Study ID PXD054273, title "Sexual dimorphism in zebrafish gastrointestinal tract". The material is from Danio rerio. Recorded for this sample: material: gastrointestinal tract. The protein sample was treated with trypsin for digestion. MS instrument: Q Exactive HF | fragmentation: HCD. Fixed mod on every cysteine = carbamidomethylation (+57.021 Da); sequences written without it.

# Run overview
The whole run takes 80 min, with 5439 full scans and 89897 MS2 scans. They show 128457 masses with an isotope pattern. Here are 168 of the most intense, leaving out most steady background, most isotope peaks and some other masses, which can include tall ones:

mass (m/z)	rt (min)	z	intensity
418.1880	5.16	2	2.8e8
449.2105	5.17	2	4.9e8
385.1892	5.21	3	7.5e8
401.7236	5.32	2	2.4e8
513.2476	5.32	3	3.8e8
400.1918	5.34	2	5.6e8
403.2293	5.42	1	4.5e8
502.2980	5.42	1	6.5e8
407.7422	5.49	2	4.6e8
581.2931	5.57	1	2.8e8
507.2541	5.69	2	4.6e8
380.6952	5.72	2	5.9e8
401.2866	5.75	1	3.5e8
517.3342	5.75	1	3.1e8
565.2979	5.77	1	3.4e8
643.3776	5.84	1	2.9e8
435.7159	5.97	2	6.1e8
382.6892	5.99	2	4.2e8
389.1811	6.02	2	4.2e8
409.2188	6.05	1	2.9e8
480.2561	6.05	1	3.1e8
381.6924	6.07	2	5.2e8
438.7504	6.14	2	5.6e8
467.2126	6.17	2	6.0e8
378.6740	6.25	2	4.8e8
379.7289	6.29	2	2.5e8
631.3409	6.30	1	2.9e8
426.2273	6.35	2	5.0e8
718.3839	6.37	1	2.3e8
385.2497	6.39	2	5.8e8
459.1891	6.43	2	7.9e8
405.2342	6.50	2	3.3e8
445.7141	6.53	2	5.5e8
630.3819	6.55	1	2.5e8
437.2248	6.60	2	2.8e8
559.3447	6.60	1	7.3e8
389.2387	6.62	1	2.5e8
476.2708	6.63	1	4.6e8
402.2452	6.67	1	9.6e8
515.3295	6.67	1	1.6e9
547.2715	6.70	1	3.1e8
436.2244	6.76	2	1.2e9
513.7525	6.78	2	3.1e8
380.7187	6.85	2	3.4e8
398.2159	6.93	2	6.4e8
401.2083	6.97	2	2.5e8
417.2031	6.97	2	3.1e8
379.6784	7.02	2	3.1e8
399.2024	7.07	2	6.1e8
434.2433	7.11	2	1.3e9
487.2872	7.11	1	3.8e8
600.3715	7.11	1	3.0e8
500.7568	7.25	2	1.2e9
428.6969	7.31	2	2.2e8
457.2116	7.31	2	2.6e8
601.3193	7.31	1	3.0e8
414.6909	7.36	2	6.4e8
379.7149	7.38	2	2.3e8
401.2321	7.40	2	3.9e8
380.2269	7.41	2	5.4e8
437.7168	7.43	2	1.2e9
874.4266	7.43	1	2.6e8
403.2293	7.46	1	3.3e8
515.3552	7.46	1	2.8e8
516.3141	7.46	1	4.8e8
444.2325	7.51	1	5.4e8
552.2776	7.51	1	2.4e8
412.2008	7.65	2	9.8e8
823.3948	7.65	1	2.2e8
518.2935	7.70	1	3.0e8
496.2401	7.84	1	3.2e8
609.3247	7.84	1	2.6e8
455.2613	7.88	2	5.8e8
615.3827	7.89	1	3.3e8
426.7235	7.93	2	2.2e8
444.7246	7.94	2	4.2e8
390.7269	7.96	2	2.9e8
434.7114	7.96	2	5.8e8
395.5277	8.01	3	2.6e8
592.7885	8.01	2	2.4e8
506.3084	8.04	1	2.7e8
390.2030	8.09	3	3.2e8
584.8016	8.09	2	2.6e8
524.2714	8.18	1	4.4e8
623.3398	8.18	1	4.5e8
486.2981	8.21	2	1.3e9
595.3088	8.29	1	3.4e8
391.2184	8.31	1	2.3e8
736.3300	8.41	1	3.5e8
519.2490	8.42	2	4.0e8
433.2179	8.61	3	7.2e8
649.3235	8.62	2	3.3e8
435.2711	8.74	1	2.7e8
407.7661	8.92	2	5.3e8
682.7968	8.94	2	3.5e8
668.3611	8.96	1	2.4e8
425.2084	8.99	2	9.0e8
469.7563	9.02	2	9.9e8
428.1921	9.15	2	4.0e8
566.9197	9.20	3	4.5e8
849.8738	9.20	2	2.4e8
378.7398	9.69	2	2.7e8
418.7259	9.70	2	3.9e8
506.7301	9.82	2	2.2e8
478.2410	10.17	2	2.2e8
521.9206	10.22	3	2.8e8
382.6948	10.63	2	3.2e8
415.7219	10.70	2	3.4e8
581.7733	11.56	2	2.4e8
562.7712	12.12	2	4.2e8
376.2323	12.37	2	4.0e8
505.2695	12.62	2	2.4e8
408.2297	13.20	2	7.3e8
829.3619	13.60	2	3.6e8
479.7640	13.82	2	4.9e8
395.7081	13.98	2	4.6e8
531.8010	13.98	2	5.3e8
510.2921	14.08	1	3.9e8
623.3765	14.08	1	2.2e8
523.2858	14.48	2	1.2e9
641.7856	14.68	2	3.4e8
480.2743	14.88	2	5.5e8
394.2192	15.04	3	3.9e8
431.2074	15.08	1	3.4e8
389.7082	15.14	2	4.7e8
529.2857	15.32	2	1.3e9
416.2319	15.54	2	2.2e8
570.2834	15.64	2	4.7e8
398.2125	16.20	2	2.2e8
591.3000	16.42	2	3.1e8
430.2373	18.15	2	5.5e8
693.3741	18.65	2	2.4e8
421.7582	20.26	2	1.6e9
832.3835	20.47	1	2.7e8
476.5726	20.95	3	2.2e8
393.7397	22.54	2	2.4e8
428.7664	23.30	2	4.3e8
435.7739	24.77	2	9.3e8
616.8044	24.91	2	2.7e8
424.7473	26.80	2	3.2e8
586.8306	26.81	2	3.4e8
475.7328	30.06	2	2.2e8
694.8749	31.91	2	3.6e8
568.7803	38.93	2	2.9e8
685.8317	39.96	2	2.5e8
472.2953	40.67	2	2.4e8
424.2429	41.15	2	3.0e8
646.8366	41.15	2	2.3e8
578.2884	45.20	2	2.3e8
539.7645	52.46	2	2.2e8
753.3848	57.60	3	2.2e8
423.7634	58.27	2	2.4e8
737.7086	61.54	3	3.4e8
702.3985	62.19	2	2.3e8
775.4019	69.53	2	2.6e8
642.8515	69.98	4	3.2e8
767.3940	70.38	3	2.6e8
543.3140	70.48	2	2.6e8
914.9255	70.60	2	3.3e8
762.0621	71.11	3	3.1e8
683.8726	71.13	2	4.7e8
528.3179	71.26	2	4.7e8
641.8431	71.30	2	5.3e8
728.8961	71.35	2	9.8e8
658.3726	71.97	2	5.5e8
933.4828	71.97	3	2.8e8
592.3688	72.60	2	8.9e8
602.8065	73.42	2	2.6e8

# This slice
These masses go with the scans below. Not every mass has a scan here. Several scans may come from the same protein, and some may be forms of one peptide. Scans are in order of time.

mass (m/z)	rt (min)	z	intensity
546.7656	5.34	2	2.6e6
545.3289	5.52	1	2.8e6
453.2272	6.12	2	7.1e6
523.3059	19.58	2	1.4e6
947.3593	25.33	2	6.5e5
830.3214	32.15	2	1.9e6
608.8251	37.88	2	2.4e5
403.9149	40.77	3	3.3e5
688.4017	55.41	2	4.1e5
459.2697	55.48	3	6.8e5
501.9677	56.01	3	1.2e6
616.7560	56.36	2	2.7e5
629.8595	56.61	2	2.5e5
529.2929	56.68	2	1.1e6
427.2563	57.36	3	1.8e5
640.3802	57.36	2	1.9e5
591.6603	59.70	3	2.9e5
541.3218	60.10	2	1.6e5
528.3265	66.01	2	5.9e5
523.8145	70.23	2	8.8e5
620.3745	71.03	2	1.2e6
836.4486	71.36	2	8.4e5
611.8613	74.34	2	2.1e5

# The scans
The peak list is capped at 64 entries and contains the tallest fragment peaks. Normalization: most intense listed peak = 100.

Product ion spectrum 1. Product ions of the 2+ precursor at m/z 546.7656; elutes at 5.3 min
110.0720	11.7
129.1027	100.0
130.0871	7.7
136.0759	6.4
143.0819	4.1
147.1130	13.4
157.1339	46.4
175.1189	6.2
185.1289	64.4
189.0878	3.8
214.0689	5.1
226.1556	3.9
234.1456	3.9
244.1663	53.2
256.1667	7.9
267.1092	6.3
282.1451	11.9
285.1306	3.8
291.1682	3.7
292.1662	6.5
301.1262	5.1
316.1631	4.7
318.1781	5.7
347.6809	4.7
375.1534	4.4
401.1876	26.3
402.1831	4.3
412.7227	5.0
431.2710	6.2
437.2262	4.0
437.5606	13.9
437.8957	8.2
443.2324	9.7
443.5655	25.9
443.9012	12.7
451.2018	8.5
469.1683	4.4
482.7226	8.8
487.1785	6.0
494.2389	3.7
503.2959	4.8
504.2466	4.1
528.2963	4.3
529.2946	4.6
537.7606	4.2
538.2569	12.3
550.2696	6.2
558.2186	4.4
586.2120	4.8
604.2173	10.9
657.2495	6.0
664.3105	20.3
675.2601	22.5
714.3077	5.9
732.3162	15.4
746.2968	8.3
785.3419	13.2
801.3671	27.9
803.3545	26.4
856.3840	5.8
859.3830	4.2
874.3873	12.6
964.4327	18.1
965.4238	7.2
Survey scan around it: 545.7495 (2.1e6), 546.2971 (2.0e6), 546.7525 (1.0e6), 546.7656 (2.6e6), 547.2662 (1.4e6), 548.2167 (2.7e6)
Fragment assignments: 110.0720 [Imm-H], 129.1027 [y1-H2O], 130.0871 [y1-NH3], 136.0759 [Imm-Y], 147.1130 [y1], 234.1456 [y2], 291.1682 [y3], 292.1662 [b2], 401.1876 [y7++], 451.2018 [y4], 482.7226 [y8++], 537.7606 [precursor-H2O++], 538.2569 [precursor-NH3++], 550.2696 [y5], 664.3105 [y6], 785.3419 [b6-NH3], 801.3671 [y7], 859.3830 [b7], 964.4327 [y8]
ID: KYHNVCGSK (0.99)
From: a variant or close relative of Heterogeneous nuclear ribonucleoprotein A/B (hnrnpaba, Q6NYU8)

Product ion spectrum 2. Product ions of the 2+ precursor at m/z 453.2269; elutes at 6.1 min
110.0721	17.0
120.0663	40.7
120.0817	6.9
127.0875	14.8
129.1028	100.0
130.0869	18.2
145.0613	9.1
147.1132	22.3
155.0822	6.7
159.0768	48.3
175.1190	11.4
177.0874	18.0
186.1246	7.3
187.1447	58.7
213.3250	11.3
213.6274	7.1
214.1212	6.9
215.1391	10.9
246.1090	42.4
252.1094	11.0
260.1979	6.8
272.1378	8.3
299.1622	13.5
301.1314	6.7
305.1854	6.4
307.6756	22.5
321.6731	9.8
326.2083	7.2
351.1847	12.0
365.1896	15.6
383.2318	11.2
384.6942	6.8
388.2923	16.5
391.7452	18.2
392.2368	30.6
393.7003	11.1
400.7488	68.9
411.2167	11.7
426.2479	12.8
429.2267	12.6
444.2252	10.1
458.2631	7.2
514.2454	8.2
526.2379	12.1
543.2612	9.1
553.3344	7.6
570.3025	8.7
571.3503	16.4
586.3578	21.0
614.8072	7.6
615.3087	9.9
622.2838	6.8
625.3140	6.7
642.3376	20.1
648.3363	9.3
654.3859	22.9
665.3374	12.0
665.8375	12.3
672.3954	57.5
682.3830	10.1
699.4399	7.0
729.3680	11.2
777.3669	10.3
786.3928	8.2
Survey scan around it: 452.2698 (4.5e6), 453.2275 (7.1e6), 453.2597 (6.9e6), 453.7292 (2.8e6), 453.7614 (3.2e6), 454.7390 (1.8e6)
Fragment assignments: 110.0721 [Imm-H], 120.0663 [y1], 159.0768 [y2-H2O], 177.0874 [y2], 246.1090 [y3-H2O], 272.1378 [b4++], 321.6731 [b5++], 365.1896 [b6++], 384.6942 [b7-H2O++], 393.7003 [b7++], 411.2167 [b3-H2O], 429.2267 [b3], 444.2252 [precursor-H2O++], 514.2454 [YHNV internal], 526.2379 [b4-NH3], 625.3140 [b5-NH3], 642.3376 [b5], 729.3680 [b6], 786.3928 [b7]
ID: KYHNVSGT (0.99)
From: Heterogeneous nuclear ribonucleoprotein A/B (hnrnpaba, Q6NYU8)

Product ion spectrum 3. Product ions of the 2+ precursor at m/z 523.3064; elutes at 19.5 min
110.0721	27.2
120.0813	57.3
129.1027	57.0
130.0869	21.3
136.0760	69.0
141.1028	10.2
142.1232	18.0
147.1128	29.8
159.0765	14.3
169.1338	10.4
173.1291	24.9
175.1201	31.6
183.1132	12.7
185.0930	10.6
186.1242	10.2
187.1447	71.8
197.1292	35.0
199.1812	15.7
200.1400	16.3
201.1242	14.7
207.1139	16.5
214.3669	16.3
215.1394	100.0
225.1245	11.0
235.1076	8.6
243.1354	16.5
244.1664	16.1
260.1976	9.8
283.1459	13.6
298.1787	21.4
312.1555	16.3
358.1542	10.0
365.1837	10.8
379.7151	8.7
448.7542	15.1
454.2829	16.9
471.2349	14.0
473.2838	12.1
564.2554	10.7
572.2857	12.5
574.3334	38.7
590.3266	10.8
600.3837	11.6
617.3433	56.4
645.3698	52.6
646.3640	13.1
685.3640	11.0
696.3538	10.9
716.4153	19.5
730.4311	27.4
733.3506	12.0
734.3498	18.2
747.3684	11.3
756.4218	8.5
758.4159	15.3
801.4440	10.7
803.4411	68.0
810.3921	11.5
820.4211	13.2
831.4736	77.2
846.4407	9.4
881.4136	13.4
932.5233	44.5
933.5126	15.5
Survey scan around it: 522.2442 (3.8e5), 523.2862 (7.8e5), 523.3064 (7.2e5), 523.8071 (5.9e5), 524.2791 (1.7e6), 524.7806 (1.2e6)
Fragment assignments: 110.0721 [Imm-H], 129.1027 [y1-H2O], 130.0869 [y1-NH3], 136.0760 [Imm-Y], 147.1128 [y1], 187.1447 [a2], 197.1292 [b2-H2O], 215.1394 [b2], 260.1976 [y2], 298.1787 [b3-H2O], 358.1542 [YGH internal], 454.2829 [y4], 471.2349 [LYGH internal], 617.3433 [y5], 730.4311 [y6], 831.4736 [y7], 932.5233 [y8]
ID: ITTLYGHIK (0.99)
From: Uncharacterized protein si:dkey-250d21.1 (si:dkey-250d21.1, A0A8M1RR96)

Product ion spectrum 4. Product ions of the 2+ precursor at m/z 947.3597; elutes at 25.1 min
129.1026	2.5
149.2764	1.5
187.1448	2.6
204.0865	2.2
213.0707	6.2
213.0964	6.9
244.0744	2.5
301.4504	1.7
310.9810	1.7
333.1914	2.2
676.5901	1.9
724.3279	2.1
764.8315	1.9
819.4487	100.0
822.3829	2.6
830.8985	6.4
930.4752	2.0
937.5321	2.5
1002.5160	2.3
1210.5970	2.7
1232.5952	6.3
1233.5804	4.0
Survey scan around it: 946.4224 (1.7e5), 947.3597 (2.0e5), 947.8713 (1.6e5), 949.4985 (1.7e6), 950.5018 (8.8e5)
Fragment assignments: nothing assigned
ID: unassigned

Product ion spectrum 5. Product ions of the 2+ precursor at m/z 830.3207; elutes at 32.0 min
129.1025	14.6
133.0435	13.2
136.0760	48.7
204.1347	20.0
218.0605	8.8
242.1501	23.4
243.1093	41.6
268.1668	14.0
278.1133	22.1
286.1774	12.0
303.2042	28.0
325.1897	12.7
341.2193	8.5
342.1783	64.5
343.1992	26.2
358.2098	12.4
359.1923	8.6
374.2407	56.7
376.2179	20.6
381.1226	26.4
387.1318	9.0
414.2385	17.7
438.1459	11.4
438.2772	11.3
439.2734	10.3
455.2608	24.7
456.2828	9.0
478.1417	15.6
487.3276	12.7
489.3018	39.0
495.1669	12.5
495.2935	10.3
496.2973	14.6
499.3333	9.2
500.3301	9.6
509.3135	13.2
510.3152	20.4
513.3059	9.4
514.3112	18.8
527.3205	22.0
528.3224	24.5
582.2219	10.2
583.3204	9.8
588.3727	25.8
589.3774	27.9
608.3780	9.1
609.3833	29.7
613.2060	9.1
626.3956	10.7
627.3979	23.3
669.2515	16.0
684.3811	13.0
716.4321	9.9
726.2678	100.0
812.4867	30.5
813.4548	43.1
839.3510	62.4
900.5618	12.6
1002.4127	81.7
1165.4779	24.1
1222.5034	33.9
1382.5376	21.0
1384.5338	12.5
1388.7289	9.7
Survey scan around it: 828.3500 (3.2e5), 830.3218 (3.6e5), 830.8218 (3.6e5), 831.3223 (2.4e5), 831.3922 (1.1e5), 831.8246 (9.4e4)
Fragment assignments: 133.0435 [Imm-C(cam)], 136.0760 [Imm-Y], 278.1133 [b2], 381.1226 [CGY internal], 438.1459 [b3], 478.1417 [b4-NH3], 495.1669 [b4], 669.2515 [y5], 726.2678 [y6], 839.3510 [y7], 1002.4127 [y8], 1165.4779 [y9], 1222.5034 [y10], 1382.5376 [y11]
ID: YNCGYYLGSCSCR (0.75)

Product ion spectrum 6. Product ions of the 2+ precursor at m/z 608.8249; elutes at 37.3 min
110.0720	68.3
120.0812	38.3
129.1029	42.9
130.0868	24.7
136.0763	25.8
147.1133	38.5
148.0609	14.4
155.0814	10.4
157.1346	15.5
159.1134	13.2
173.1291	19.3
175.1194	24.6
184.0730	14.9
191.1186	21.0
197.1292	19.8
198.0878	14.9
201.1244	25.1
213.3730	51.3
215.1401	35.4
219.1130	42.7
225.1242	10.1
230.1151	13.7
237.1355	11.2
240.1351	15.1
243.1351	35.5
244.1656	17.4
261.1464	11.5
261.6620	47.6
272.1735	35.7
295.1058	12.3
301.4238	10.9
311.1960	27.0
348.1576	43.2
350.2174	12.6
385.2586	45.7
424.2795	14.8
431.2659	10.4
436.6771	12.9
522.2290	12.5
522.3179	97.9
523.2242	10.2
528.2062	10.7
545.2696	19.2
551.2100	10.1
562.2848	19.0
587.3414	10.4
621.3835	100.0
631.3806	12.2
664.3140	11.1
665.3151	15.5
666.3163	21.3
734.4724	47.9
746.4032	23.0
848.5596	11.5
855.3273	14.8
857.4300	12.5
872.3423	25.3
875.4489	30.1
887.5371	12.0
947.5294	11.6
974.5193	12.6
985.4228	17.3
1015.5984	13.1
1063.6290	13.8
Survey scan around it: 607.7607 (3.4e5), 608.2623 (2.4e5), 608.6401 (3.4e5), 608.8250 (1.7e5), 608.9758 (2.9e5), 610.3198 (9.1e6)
Fragment assignments: 129.1029 [y1-H2O], 130.0868 [y1-NH3], 147.1133 [y1], 215.1401 [a2], 225.1242 [b2-H2O], 243.1351 [b2], 431.2659 [y4], 631.3806 [y6], 746.4032 [y7], 857.4300 [b8], 875.4489 [y8], 974.5193 [y9]
ID: ELVEDSIANVK (0.99)
From: Protein-L-isoaspartate(D-aspartate) O-methyltransferase (pcmt, Q92047)

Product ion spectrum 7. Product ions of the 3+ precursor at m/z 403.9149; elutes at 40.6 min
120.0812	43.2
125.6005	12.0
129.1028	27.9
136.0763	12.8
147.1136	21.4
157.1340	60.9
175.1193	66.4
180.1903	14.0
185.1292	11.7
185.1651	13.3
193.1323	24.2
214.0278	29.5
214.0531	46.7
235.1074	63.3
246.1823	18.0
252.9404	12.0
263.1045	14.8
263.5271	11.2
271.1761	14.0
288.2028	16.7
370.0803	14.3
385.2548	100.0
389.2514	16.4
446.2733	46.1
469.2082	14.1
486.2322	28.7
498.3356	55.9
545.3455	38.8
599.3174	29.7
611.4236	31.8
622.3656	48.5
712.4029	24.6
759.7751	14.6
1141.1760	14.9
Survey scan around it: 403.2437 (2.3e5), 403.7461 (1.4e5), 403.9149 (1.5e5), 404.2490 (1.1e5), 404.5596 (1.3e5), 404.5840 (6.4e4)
Fragment assignments: 175.1193 [y1], 193.1323 [y3++], 235.1074 [b4-NH3++], 271.1761 [y2-NH3], 288.2028 [y2], 385.2548 [y3], 469.2082 [b4-NH3], 486.2322 [b4], 498.3356 [y4], 599.3174 [b5], 611.4236 [y5], 712.4029 [b6]
ID: KDNQLLLPLR (0.99)
From: Uncharacterized protein isoform X1 (si:rp71-15k1.1, A0AC58HXE2)

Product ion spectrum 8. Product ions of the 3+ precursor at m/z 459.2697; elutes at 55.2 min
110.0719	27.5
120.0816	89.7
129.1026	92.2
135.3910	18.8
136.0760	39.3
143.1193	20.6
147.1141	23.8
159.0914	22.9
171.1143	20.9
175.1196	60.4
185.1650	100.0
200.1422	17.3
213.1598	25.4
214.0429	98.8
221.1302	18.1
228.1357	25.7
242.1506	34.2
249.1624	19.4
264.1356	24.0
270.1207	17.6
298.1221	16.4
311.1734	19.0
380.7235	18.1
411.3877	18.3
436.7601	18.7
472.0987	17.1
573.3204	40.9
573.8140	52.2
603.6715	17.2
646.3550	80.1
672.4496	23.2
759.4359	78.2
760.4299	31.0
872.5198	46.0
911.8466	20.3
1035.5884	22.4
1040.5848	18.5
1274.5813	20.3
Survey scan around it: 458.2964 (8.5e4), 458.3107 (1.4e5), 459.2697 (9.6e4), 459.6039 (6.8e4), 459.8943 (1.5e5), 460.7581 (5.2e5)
Fragment assignments: 136.0760 [Imm-Y], 175.1196 [y1], 185.1650 [a2], 213.1598 [b2], 242.1506 [LQ internal], 436.7601 [y7++], 573.3204 [y9-H2O++], 573.8140 [y9-NH3++], 646.3550 [y5], 759.4359 [y6], 872.5198 [y7], 1035.5884 [y8]
ID: VLQYLIDEVKR (0.99)
From: Uncharacterized protein si:dkey-250d21.1 (si:dkey-250d21.1, A0A8M1RR96)

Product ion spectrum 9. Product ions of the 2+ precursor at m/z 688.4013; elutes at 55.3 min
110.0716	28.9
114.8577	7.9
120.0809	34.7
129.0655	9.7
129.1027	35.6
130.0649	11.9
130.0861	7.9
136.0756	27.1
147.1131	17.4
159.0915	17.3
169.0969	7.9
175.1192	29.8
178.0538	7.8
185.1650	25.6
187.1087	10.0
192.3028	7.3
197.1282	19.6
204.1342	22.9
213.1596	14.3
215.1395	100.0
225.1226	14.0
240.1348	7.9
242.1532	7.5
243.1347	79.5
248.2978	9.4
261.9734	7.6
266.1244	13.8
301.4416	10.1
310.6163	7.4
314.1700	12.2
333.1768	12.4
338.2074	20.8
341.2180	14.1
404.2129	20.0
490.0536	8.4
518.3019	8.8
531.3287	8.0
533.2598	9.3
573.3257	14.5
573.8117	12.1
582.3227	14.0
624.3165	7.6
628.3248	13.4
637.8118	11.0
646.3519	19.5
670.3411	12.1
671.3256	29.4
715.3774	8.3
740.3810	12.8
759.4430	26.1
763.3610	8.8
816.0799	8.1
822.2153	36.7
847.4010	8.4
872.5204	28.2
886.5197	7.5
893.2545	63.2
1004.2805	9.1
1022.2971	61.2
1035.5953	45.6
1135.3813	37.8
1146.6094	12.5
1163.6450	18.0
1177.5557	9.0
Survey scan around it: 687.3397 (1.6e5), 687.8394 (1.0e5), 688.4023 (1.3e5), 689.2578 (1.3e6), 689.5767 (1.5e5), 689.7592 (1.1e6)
Same neutral mass as scan 8, at another charge and at about the same time. Recurring here: that scan's b2, y1, y5, y6, y7 and y8.
Fragment assignments: 136.0756 [Imm-Y], 175.1192 [y1], 185.1650 [a2], 213.1596 [b2], 341.2180 [b3], 518.3019 [y8++], 531.3287 [y4], 573.3257 [y9-H2O++], 573.8117 [y9-NH3++], 582.3227 [y9++], 646.3519 [y5], 759.4430 [y6], 872.5204 [y7], 1035.5953 [y8], 1146.6094 [y9-NH3], 1163.6450 [y9]
ID: VLQYLIDEVKR (0.99)
From: Uncharacterized protein si:dkey-250d21.1 (si:dkey-250d21.1, A0A8M1RR96)

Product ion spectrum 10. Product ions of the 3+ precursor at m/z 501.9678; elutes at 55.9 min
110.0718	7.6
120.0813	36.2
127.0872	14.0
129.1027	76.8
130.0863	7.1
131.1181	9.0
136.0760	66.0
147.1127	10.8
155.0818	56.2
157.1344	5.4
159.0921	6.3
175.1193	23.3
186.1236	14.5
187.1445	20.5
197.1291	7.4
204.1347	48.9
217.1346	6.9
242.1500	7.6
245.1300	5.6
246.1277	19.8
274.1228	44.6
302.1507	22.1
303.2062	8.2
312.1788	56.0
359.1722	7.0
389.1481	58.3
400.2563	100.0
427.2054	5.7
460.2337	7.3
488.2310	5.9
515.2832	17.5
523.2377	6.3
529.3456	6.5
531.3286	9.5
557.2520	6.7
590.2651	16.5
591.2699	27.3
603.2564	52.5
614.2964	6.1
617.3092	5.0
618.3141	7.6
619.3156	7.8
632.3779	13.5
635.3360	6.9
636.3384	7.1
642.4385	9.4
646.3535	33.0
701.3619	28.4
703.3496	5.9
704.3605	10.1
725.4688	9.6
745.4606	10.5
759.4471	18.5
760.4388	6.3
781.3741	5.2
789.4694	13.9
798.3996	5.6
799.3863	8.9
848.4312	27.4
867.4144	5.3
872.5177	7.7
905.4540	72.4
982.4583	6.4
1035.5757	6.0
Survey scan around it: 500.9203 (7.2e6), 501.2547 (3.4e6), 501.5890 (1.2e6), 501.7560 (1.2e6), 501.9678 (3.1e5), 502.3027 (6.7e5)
Against scan 9, the neutral mass is about 128.09 Da heavier. The peaks in common include that scan's y1, y4, y5, y6, y7 and y8.
Fragment assignments: 136.0760 [Imm-Y], 175.1193 [y1], 531.3286 [y4], 632.3779 [b5], 646.3535 [y5], 745.4606 [b6], 759.4471 [y6], 872.5177 [y7], 1035.5757 [y8]
ID: KVLQYLIDEVKR (0.99)
From: Uncharacterized protein si:dkey-250d21.1 (si:dkey-250d21.1, A0A8M1RR96)

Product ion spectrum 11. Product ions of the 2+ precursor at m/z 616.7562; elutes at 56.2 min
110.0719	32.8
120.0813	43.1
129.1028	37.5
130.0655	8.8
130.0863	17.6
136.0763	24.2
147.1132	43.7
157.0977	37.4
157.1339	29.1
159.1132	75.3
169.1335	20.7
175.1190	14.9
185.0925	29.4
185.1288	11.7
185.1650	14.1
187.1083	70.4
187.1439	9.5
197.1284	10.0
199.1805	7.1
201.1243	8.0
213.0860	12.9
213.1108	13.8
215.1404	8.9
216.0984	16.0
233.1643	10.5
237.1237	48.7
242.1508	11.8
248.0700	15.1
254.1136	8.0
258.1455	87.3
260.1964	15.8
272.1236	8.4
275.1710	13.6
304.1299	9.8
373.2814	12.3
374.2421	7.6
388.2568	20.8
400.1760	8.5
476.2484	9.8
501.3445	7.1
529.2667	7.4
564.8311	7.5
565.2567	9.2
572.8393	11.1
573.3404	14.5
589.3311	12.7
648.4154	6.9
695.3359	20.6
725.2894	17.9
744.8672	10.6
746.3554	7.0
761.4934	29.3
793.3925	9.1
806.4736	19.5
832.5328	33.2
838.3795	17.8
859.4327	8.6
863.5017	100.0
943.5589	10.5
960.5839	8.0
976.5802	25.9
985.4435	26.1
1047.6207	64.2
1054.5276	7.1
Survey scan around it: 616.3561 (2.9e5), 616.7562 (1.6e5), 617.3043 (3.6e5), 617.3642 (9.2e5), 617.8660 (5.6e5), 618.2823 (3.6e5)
Fragment assignments: 120.0813 [Imm-F], 175.1190 [y1], 248.0700 [b2], 565.2567 [y4], 725.2894 [y5], 838.3795 [y6], 985.4435 [y7]
ID: SCFLCMVCR (0.90)
From: Cysteine and glycine-rich protein 1a isoform X1 (csrp1a, A0AC58IJ49)
Likely co-fragmented peptide: SVALGGTFIIQK (2+), giving 147.1132 [y1], 187.1083 [b2], 258.1455 [b3], 275.1710 [y2], 388.2568 [y3], 806.4736 [y7], 863.5017 [y8], 976.5802 [y9], 1047.6207 [y10]

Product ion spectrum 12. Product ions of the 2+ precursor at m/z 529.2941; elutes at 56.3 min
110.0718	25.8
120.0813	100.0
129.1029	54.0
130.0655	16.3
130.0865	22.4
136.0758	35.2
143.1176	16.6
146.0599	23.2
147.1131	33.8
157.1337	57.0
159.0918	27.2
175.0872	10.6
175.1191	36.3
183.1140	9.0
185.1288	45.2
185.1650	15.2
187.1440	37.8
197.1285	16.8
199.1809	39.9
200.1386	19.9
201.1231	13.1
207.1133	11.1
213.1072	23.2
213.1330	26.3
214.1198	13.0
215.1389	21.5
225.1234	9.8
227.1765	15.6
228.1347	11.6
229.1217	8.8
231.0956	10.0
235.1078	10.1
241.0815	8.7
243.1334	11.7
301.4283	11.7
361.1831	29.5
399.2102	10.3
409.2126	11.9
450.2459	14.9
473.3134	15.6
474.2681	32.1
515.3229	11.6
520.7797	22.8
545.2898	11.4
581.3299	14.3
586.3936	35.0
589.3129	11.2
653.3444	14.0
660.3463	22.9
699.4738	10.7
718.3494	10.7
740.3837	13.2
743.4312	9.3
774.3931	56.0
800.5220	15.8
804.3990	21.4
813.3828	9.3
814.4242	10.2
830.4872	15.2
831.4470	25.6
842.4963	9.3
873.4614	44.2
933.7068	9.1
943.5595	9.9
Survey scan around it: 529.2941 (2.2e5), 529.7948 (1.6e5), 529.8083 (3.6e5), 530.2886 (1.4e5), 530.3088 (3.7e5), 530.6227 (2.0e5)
Fragment assignments: 157.1337 [a2], 159.0918 [Imm-W], 175.1191 [y1], 185.1288 [b2], 229.1217 [y4-NH3++], 361.1831 [y3], 474.2681 [y4], 520.7797 [precursor-NH3++], 660.3463 [y5], 774.3931 [y6], 873.4614 [y7]
ID: ALVNWIGER (0.99)
From: Si:dkey-239i20.4 isoform X1 (si:dkey-239i20.4, A0AA53ECJ5)

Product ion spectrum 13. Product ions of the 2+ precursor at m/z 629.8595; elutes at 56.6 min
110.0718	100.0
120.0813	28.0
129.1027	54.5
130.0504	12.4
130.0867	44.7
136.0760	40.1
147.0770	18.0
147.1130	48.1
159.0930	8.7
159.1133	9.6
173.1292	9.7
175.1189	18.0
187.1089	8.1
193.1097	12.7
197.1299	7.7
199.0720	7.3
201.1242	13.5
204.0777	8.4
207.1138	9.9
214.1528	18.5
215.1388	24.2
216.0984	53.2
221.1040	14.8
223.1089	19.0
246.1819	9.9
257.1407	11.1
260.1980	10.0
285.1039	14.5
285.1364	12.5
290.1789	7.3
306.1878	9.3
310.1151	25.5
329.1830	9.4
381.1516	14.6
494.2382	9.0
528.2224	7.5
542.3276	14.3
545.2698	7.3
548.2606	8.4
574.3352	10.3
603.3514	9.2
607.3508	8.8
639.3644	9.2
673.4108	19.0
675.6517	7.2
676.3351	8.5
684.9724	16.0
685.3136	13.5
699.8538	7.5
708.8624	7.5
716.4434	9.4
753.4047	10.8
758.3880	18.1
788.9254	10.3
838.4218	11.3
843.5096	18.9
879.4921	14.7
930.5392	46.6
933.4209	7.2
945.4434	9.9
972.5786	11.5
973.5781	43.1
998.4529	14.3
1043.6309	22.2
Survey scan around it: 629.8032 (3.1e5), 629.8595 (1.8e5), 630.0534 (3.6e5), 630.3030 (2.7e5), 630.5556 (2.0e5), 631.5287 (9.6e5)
Fragment assignments: 175.1189 [y1], 199.0720 [b2-NH3], 216.0984 [b2], 329.1830 [b3], 574.3352 [y5], 673.4108 [y6], 843.5096 [y8], 930.5392 [y9], 1043.6309 [y10]
ID: SQISGIVATLNR (0.99)
From: Uncharacterized protein si:dkey-250d21.1 (si:dkey-250d21.1, A0A8M1RR96)

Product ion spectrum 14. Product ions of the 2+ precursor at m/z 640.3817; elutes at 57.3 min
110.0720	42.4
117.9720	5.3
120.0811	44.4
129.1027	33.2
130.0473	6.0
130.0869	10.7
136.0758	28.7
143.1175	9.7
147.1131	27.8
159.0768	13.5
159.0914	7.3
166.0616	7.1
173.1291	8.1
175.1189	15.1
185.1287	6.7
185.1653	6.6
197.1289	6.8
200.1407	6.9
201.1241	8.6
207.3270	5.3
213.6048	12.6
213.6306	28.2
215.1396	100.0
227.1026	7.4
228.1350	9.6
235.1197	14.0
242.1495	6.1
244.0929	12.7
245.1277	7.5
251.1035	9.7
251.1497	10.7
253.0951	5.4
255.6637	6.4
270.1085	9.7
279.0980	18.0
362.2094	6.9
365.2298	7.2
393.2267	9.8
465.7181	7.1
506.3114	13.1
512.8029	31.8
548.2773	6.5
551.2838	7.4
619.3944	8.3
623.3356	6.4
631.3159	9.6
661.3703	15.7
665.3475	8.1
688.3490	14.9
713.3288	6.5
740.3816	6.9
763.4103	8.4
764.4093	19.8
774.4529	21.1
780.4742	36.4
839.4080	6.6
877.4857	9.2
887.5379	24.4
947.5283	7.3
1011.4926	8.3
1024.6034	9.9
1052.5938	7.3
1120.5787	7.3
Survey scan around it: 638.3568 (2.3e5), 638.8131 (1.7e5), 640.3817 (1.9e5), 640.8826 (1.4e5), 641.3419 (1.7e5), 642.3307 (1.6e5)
Fragment assignments: 110.0720 [Imm-H], 129.1027 [y1-H2O], 130.0869 [y1-NH3], 147.1131 [y1], 365.2298 [a4], 393.2267 [b4], 506.3114 [b5], 512.8029 [y8++], 548.2773 [y4], 619.3944 [b6], 661.3703 [y5], 774.4529 [y6], 887.5379 [y7], 1024.6034 [y8]
ID: AAIHLLLCQLK (0.99)
From: DNA-directed RNA polymerase subunit (polr1a, A0A0R4I9V4)

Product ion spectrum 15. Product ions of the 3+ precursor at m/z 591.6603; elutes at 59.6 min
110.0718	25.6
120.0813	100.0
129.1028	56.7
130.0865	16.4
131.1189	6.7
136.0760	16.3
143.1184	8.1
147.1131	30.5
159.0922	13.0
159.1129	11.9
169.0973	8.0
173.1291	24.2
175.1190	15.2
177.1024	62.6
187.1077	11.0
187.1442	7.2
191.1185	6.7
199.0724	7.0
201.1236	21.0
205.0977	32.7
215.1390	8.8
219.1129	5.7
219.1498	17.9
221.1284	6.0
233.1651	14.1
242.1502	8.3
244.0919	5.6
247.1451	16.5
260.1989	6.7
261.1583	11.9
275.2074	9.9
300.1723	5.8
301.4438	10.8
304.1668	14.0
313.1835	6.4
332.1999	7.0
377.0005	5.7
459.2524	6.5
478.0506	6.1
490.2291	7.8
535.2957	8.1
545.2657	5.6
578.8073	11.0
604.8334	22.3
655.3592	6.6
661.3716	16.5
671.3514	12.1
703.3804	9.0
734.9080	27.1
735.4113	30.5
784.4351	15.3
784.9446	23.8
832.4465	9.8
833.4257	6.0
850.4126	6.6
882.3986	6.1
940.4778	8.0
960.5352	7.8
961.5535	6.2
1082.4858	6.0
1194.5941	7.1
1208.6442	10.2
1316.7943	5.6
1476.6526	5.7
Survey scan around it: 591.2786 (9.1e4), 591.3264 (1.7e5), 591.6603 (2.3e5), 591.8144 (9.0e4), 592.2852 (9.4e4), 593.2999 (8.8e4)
Fragment assignments: 120.0813 [Imm-F], 129.1028 [y1-H2O], 130.0865 [y1-NH3], 147.1131 [y1], 177.1024 [a2], 187.1442 [IT-CO internal], 205.0977 [b2], 215.1390 [IT internal], 219.1498 [FV-CO internal], 233.1651 [FI-CO internal], 247.1451 [FV internal], 261.1583 [FI internal], 275.2074 [y2], 304.1668 [b3], 535.2957 [b9++], 604.8334 [y10++], 661.3716 [y11++], 734.9080 [y12++], 735.4113 [y12++ 13C], 784.4351 [y13++], 832.4465 [y7], 960.5352 [y8], 1208.6442 [y10]
ID: GFVFITFKEEEAVKK via the M+1 peak (0.99)
From: Heterogeneous nuclear ribonucleoprotein A/B (hnrnpaba, Q6NYU8)

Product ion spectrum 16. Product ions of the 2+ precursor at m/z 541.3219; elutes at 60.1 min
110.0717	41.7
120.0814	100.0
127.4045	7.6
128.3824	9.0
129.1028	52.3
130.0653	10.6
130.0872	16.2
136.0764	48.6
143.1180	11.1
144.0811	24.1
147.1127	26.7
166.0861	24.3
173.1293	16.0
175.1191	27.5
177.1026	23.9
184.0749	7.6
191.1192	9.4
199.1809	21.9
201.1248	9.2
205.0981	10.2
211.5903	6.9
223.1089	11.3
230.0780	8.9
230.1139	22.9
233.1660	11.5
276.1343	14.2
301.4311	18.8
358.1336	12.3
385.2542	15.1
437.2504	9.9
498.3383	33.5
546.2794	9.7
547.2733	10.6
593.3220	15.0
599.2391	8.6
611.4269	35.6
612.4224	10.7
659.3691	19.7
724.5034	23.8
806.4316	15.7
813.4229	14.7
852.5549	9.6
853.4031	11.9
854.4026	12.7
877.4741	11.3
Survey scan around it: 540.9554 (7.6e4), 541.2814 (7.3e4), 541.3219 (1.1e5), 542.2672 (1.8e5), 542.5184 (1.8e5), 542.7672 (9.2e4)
Compared with scan 7, this peptide measures about 128.09 Da lighter. Shared peaks include scan 7's y1, y3, y4 and y5. Moved by the same mass: scan 7's b4 to 358.1336 (b3 here).
Fragment assignments: 175.1191 [y1], 230.0780 [b2], 358.1336 [b3], 385.2542 [y3], 498.3383 [y4], 611.4269 [y5], 724.5034 [y6], 852.5549 [y7]
ID: DNQLLLPLR (0.99)
From: Uncharacterized protein isoform X1 (si:rp71-15k1.1, A0AC58HXE2)

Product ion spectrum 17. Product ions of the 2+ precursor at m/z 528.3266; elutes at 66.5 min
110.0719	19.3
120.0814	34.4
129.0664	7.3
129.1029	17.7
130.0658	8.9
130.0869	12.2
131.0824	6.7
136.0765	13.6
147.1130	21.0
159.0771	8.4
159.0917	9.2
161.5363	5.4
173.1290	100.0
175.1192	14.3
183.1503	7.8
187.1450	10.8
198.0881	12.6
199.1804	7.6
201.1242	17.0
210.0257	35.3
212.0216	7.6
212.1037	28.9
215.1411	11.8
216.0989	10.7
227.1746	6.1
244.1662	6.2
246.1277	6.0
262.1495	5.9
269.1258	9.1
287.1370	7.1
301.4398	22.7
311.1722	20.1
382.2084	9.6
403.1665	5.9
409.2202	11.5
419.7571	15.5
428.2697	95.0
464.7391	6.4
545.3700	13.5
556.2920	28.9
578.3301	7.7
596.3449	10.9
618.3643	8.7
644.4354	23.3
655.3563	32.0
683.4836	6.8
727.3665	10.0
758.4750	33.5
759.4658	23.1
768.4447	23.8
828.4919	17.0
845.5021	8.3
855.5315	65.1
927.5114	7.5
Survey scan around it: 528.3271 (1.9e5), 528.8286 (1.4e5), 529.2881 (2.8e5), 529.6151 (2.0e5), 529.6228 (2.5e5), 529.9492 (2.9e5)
Fragment assignments: 129.1029 [y1-H2O], 130.0869 [y1-NH3], 147.1130 [y1], 173.1290 [a2], 187.1450 [TL-CO internal], 199.1804 [LL-CO internal], 201.1242 [b2], 212.1037 [PN internal], 215.1411 [TL internal], 227.1746 [LL internal], 311.1722 [PNV internal], 382.2084 [PNVA internal], 419.7571 [y8-NH3++], 428.2697 [y8++], 545.3700 [y5], 596.3449 [PNVATL internal], 644.4354 [y6], 758.4750 [y7], 855.5315 [y8]
ID: SLPNVATLLK (0.99)
From: Uncharacterized protein si:dkey-250d21.1 (si:dkey-250d21.1, A0A8M1RR96)

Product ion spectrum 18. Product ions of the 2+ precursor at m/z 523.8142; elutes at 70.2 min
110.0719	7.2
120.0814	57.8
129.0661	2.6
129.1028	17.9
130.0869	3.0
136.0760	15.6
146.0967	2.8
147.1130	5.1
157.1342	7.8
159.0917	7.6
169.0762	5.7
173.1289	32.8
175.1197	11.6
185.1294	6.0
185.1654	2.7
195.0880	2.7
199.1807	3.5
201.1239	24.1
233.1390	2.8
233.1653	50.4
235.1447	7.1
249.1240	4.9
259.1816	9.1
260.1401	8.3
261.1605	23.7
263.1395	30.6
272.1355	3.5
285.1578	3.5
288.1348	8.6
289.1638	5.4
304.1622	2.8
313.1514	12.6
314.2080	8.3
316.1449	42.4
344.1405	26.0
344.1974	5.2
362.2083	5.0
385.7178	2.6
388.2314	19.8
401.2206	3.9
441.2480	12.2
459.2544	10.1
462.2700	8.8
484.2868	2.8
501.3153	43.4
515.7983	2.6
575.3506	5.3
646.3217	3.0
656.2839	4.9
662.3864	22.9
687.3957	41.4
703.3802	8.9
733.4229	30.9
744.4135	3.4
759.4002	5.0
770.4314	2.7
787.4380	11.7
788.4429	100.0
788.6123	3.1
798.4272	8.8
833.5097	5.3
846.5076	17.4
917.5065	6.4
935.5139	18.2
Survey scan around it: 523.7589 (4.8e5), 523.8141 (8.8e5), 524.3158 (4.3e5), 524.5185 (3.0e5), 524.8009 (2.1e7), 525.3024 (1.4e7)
Fragment assignments: 173.1289 [a2], 175.1197 [y1], 201.1239 [b2], 314.2080 [b3], 462.2700 [y4], 575.3506 [y5], 662.3864 [y6], 733.4229 [y7], 846.5076 [y8]
ID: SLLASLSSLR (0.99)
From: Uncharacterized protein si:dkey-250d21.1 (si:dkey-250d21.1, A0A8M1RR96)
Likely co-fragmented peptide: LFTWLVNR (2+), giving 261.1605 [b2], 289.1638 [y2], 362.2083 [b3], 388.2314 [y3], 501.3153 [y4], 687.3957 [y5], 788.4429 [y6], 935.5139 [y7]

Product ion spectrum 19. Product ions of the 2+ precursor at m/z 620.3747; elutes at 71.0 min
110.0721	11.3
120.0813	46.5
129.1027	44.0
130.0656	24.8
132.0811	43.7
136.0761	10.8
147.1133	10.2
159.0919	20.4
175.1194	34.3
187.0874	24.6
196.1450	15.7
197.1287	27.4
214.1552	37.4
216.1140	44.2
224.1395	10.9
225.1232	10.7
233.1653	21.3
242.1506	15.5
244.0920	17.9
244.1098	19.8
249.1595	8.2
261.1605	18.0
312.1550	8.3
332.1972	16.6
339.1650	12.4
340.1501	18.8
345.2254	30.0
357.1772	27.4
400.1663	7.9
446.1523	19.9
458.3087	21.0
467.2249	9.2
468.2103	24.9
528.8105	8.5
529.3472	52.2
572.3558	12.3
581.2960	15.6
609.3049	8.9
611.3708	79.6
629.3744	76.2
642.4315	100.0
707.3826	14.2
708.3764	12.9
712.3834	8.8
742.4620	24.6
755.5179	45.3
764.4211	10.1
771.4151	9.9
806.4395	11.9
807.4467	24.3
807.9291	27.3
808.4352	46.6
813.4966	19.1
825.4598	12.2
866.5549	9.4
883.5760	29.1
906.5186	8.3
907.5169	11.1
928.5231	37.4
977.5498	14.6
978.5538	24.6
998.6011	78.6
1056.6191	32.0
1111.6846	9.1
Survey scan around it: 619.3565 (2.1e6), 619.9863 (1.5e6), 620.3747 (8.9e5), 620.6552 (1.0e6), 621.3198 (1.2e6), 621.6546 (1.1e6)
Fragment assignments: 175.1194 [y1], 214.1552 [a2], 224.1395 [b2-H2O], 225.1232 [b2-NH3], 242.1506 [b2], 244.0920 [DQ internal], 339.1650 [b3-H2O], 340.1501 [b3-NH3], 345.2254 [y3], 357.1772 [b3], 458.3087 [y4], 467.2249 [b4-H2O], 468.2103 [b4-NH3], 529.3472 [y5], 581.2960 [b5-NH3], 611.3708 [precursor-H2O++], 642.4315 [y6], 755.5179 [y7], 866.5549 [y8-NH3], 883.5760 [y8], 998.6011 [y9], 1111.6846 [y10]
ID: QLDQILAIGLR (0.99)
From: Uncharacterized protein si:dkey-250d21.1 (si:dkey-250d21.1, A0A8M1RR96)

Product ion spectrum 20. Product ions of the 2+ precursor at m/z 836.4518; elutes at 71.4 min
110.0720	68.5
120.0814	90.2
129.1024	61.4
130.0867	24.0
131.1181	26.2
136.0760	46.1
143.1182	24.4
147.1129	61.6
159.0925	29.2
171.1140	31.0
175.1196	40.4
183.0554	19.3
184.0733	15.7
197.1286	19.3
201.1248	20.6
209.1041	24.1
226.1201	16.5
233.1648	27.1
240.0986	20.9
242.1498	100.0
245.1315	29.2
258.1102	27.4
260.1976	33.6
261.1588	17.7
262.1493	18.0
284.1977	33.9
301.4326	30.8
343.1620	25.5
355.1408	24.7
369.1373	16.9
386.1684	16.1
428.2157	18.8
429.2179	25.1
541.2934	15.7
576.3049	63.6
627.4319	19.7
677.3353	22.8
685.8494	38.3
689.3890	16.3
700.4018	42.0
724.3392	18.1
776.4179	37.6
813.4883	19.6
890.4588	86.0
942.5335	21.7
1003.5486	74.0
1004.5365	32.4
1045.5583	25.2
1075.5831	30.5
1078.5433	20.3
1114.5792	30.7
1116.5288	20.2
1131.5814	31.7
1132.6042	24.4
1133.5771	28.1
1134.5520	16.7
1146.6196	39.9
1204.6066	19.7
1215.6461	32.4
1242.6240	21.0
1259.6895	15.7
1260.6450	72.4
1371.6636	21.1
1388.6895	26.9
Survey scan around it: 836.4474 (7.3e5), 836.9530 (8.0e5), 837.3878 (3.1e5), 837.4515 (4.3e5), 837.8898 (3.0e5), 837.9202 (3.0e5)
Fragment assignments: 129.1024 [y1-H2O], 130.0867 [y1-NH3], 143.1182 [a2], 147.1129 [y1], 171.1140 [b2], 260.1976 [y2], 284.1977 [b3], 343.1620 [NDI internal], 386.1684 [QEQ internal], 541.2934 [b5], 576.3049 [y5], 685.8494 [y12-H2O++], 689.3890 [y6], 776.4179 [y7], 890.4588 [y8], 1003.5486 [y9], 1114.5792 [y10-NH3], 1131.5814 [y10], 1242.6240 [y11-H2O], 1260.6450 [y11], 1371.6636 [y12-NH3], 1388.6895 [y12]
ID: GLIQEQLNSLSNDIK (0.99)
From: WD repeat-containing protein 11 (wdr11, F1QEB7)

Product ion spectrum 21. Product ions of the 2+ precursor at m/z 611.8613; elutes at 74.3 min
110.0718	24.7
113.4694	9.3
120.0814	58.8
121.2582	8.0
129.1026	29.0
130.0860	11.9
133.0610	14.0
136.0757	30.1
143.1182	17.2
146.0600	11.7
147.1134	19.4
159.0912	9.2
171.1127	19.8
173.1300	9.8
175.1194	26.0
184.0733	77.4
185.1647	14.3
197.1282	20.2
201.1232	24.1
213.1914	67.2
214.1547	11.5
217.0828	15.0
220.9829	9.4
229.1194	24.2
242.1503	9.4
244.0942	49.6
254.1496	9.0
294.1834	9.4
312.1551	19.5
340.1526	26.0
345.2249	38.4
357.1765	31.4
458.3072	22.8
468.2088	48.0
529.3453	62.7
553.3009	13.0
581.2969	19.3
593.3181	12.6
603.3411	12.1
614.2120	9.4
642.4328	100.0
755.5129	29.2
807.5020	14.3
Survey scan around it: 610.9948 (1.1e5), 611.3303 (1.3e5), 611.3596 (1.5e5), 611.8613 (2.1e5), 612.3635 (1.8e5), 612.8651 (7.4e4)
Compared with scan 19, the neutral mass is about 17.03 Da lighter. Shared peaks include scan 19's y1, y3, y4, y5, y6 and y7. Moved by the same mass: scan 19's b3 to 340.1526.
Fragment assignments: 175.1194 [y1], 197.1282 [a2], 242.1503 [AIG internal], 312.1551 [a3], 340.1526 [b3], 345.2249 [y3], 357.1765 [LDQ internal], 458.3072 [y4], 468.2088 [b4], 529.3453 [y5], 553.3009 [a5], 581.2969 [b5], 603.3411 [precursor-NH3++], 642.4328 [y6], 755.5129 [y7]
ID: (pyro)-QLDQILAIGLR (0.99)
From: Uncharacterized protein si:dkey-250d21.1 (si:dkey-250d21.1, A0A8M1RR96)

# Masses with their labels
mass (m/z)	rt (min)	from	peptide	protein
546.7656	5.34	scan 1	KYHNVCGSK	a variant or close relative of hnrnpaba
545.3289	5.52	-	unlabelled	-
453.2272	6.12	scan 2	KYHNVSGT	hnrnpaba
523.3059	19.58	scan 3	ITTLYGHIK	si:dkey-250d21.1
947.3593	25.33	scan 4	unlabelled	-
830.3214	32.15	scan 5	YNCGYYLGSCSCR (uncertain)	-
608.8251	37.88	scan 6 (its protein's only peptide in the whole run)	ELVEDSIANVK	pcmt (rests on one peptide)
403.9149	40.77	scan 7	KDNQLLLPLR	si:rp71-15k1.1
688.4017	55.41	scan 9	VLQYLIDEVKR	si:dkey-250d21.1
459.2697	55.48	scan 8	VLQYLIDEVKR	si:dkey-250d21.1
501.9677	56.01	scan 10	KVLQYLIDEVKR	si:dkey-250d21.1
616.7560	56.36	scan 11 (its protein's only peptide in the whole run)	SCFLCMVCR	csrp1a (rests on one peptide)
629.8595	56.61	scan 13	SQISGIVATLNR	si:dkey-250d21.1
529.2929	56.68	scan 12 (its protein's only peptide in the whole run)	ALVNWIGER	si:dkey-239i20.4 (rests on one peptide)
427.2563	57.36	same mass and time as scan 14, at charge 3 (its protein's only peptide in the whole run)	AAIHLLLCQLK	polr1a (rests on one peptide)
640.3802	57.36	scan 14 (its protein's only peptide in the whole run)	AAIHLLLCQLK	polr1a (rests on one peptide)
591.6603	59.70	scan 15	GFVFITFKEEEAVKK via the M+1 peak	hnrnpaba
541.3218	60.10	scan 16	DNQLLLPLR	si:rp71-15k1.1
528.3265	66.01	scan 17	SLPNVATLLK	si:dkey-250d21.1
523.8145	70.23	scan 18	SLLASLSSLR	si:dkey-250d21.1
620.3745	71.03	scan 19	QLDQILAIGLR	si:dkey-250d21.1
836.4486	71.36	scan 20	GLIQEQLNSLSNDIK	wdr11
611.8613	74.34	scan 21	(pyro)-QLDQILAIGLR	si:dkey-250d21.1

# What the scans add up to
- Scans 1, 2 and 15: 3 peptides of Heterogeneous nuclear ribonucleoprotein A/B (hnrnpaba, Q6NYU8) or of its close relatives.
- Scans 3, 8, 9, 10, 13, 17, 18, 19 and 21: 7 peptides of Uncharacterized protein si:dkey-250d21.1 (si:dkey-250d21.1, A0A8M1RR96). These scans cover residues 377-385, 553-564, 976-986, 1088-1099, 1908-1917 and 3291-3300 of its 3614 residues.
- Scans 7 and 16: 2 peptides of Uncharacterized protein isoform X1 (si:rp71-15k1.1, A0AC58HXE2). These scans cover residues 401-410 of its 522 residues.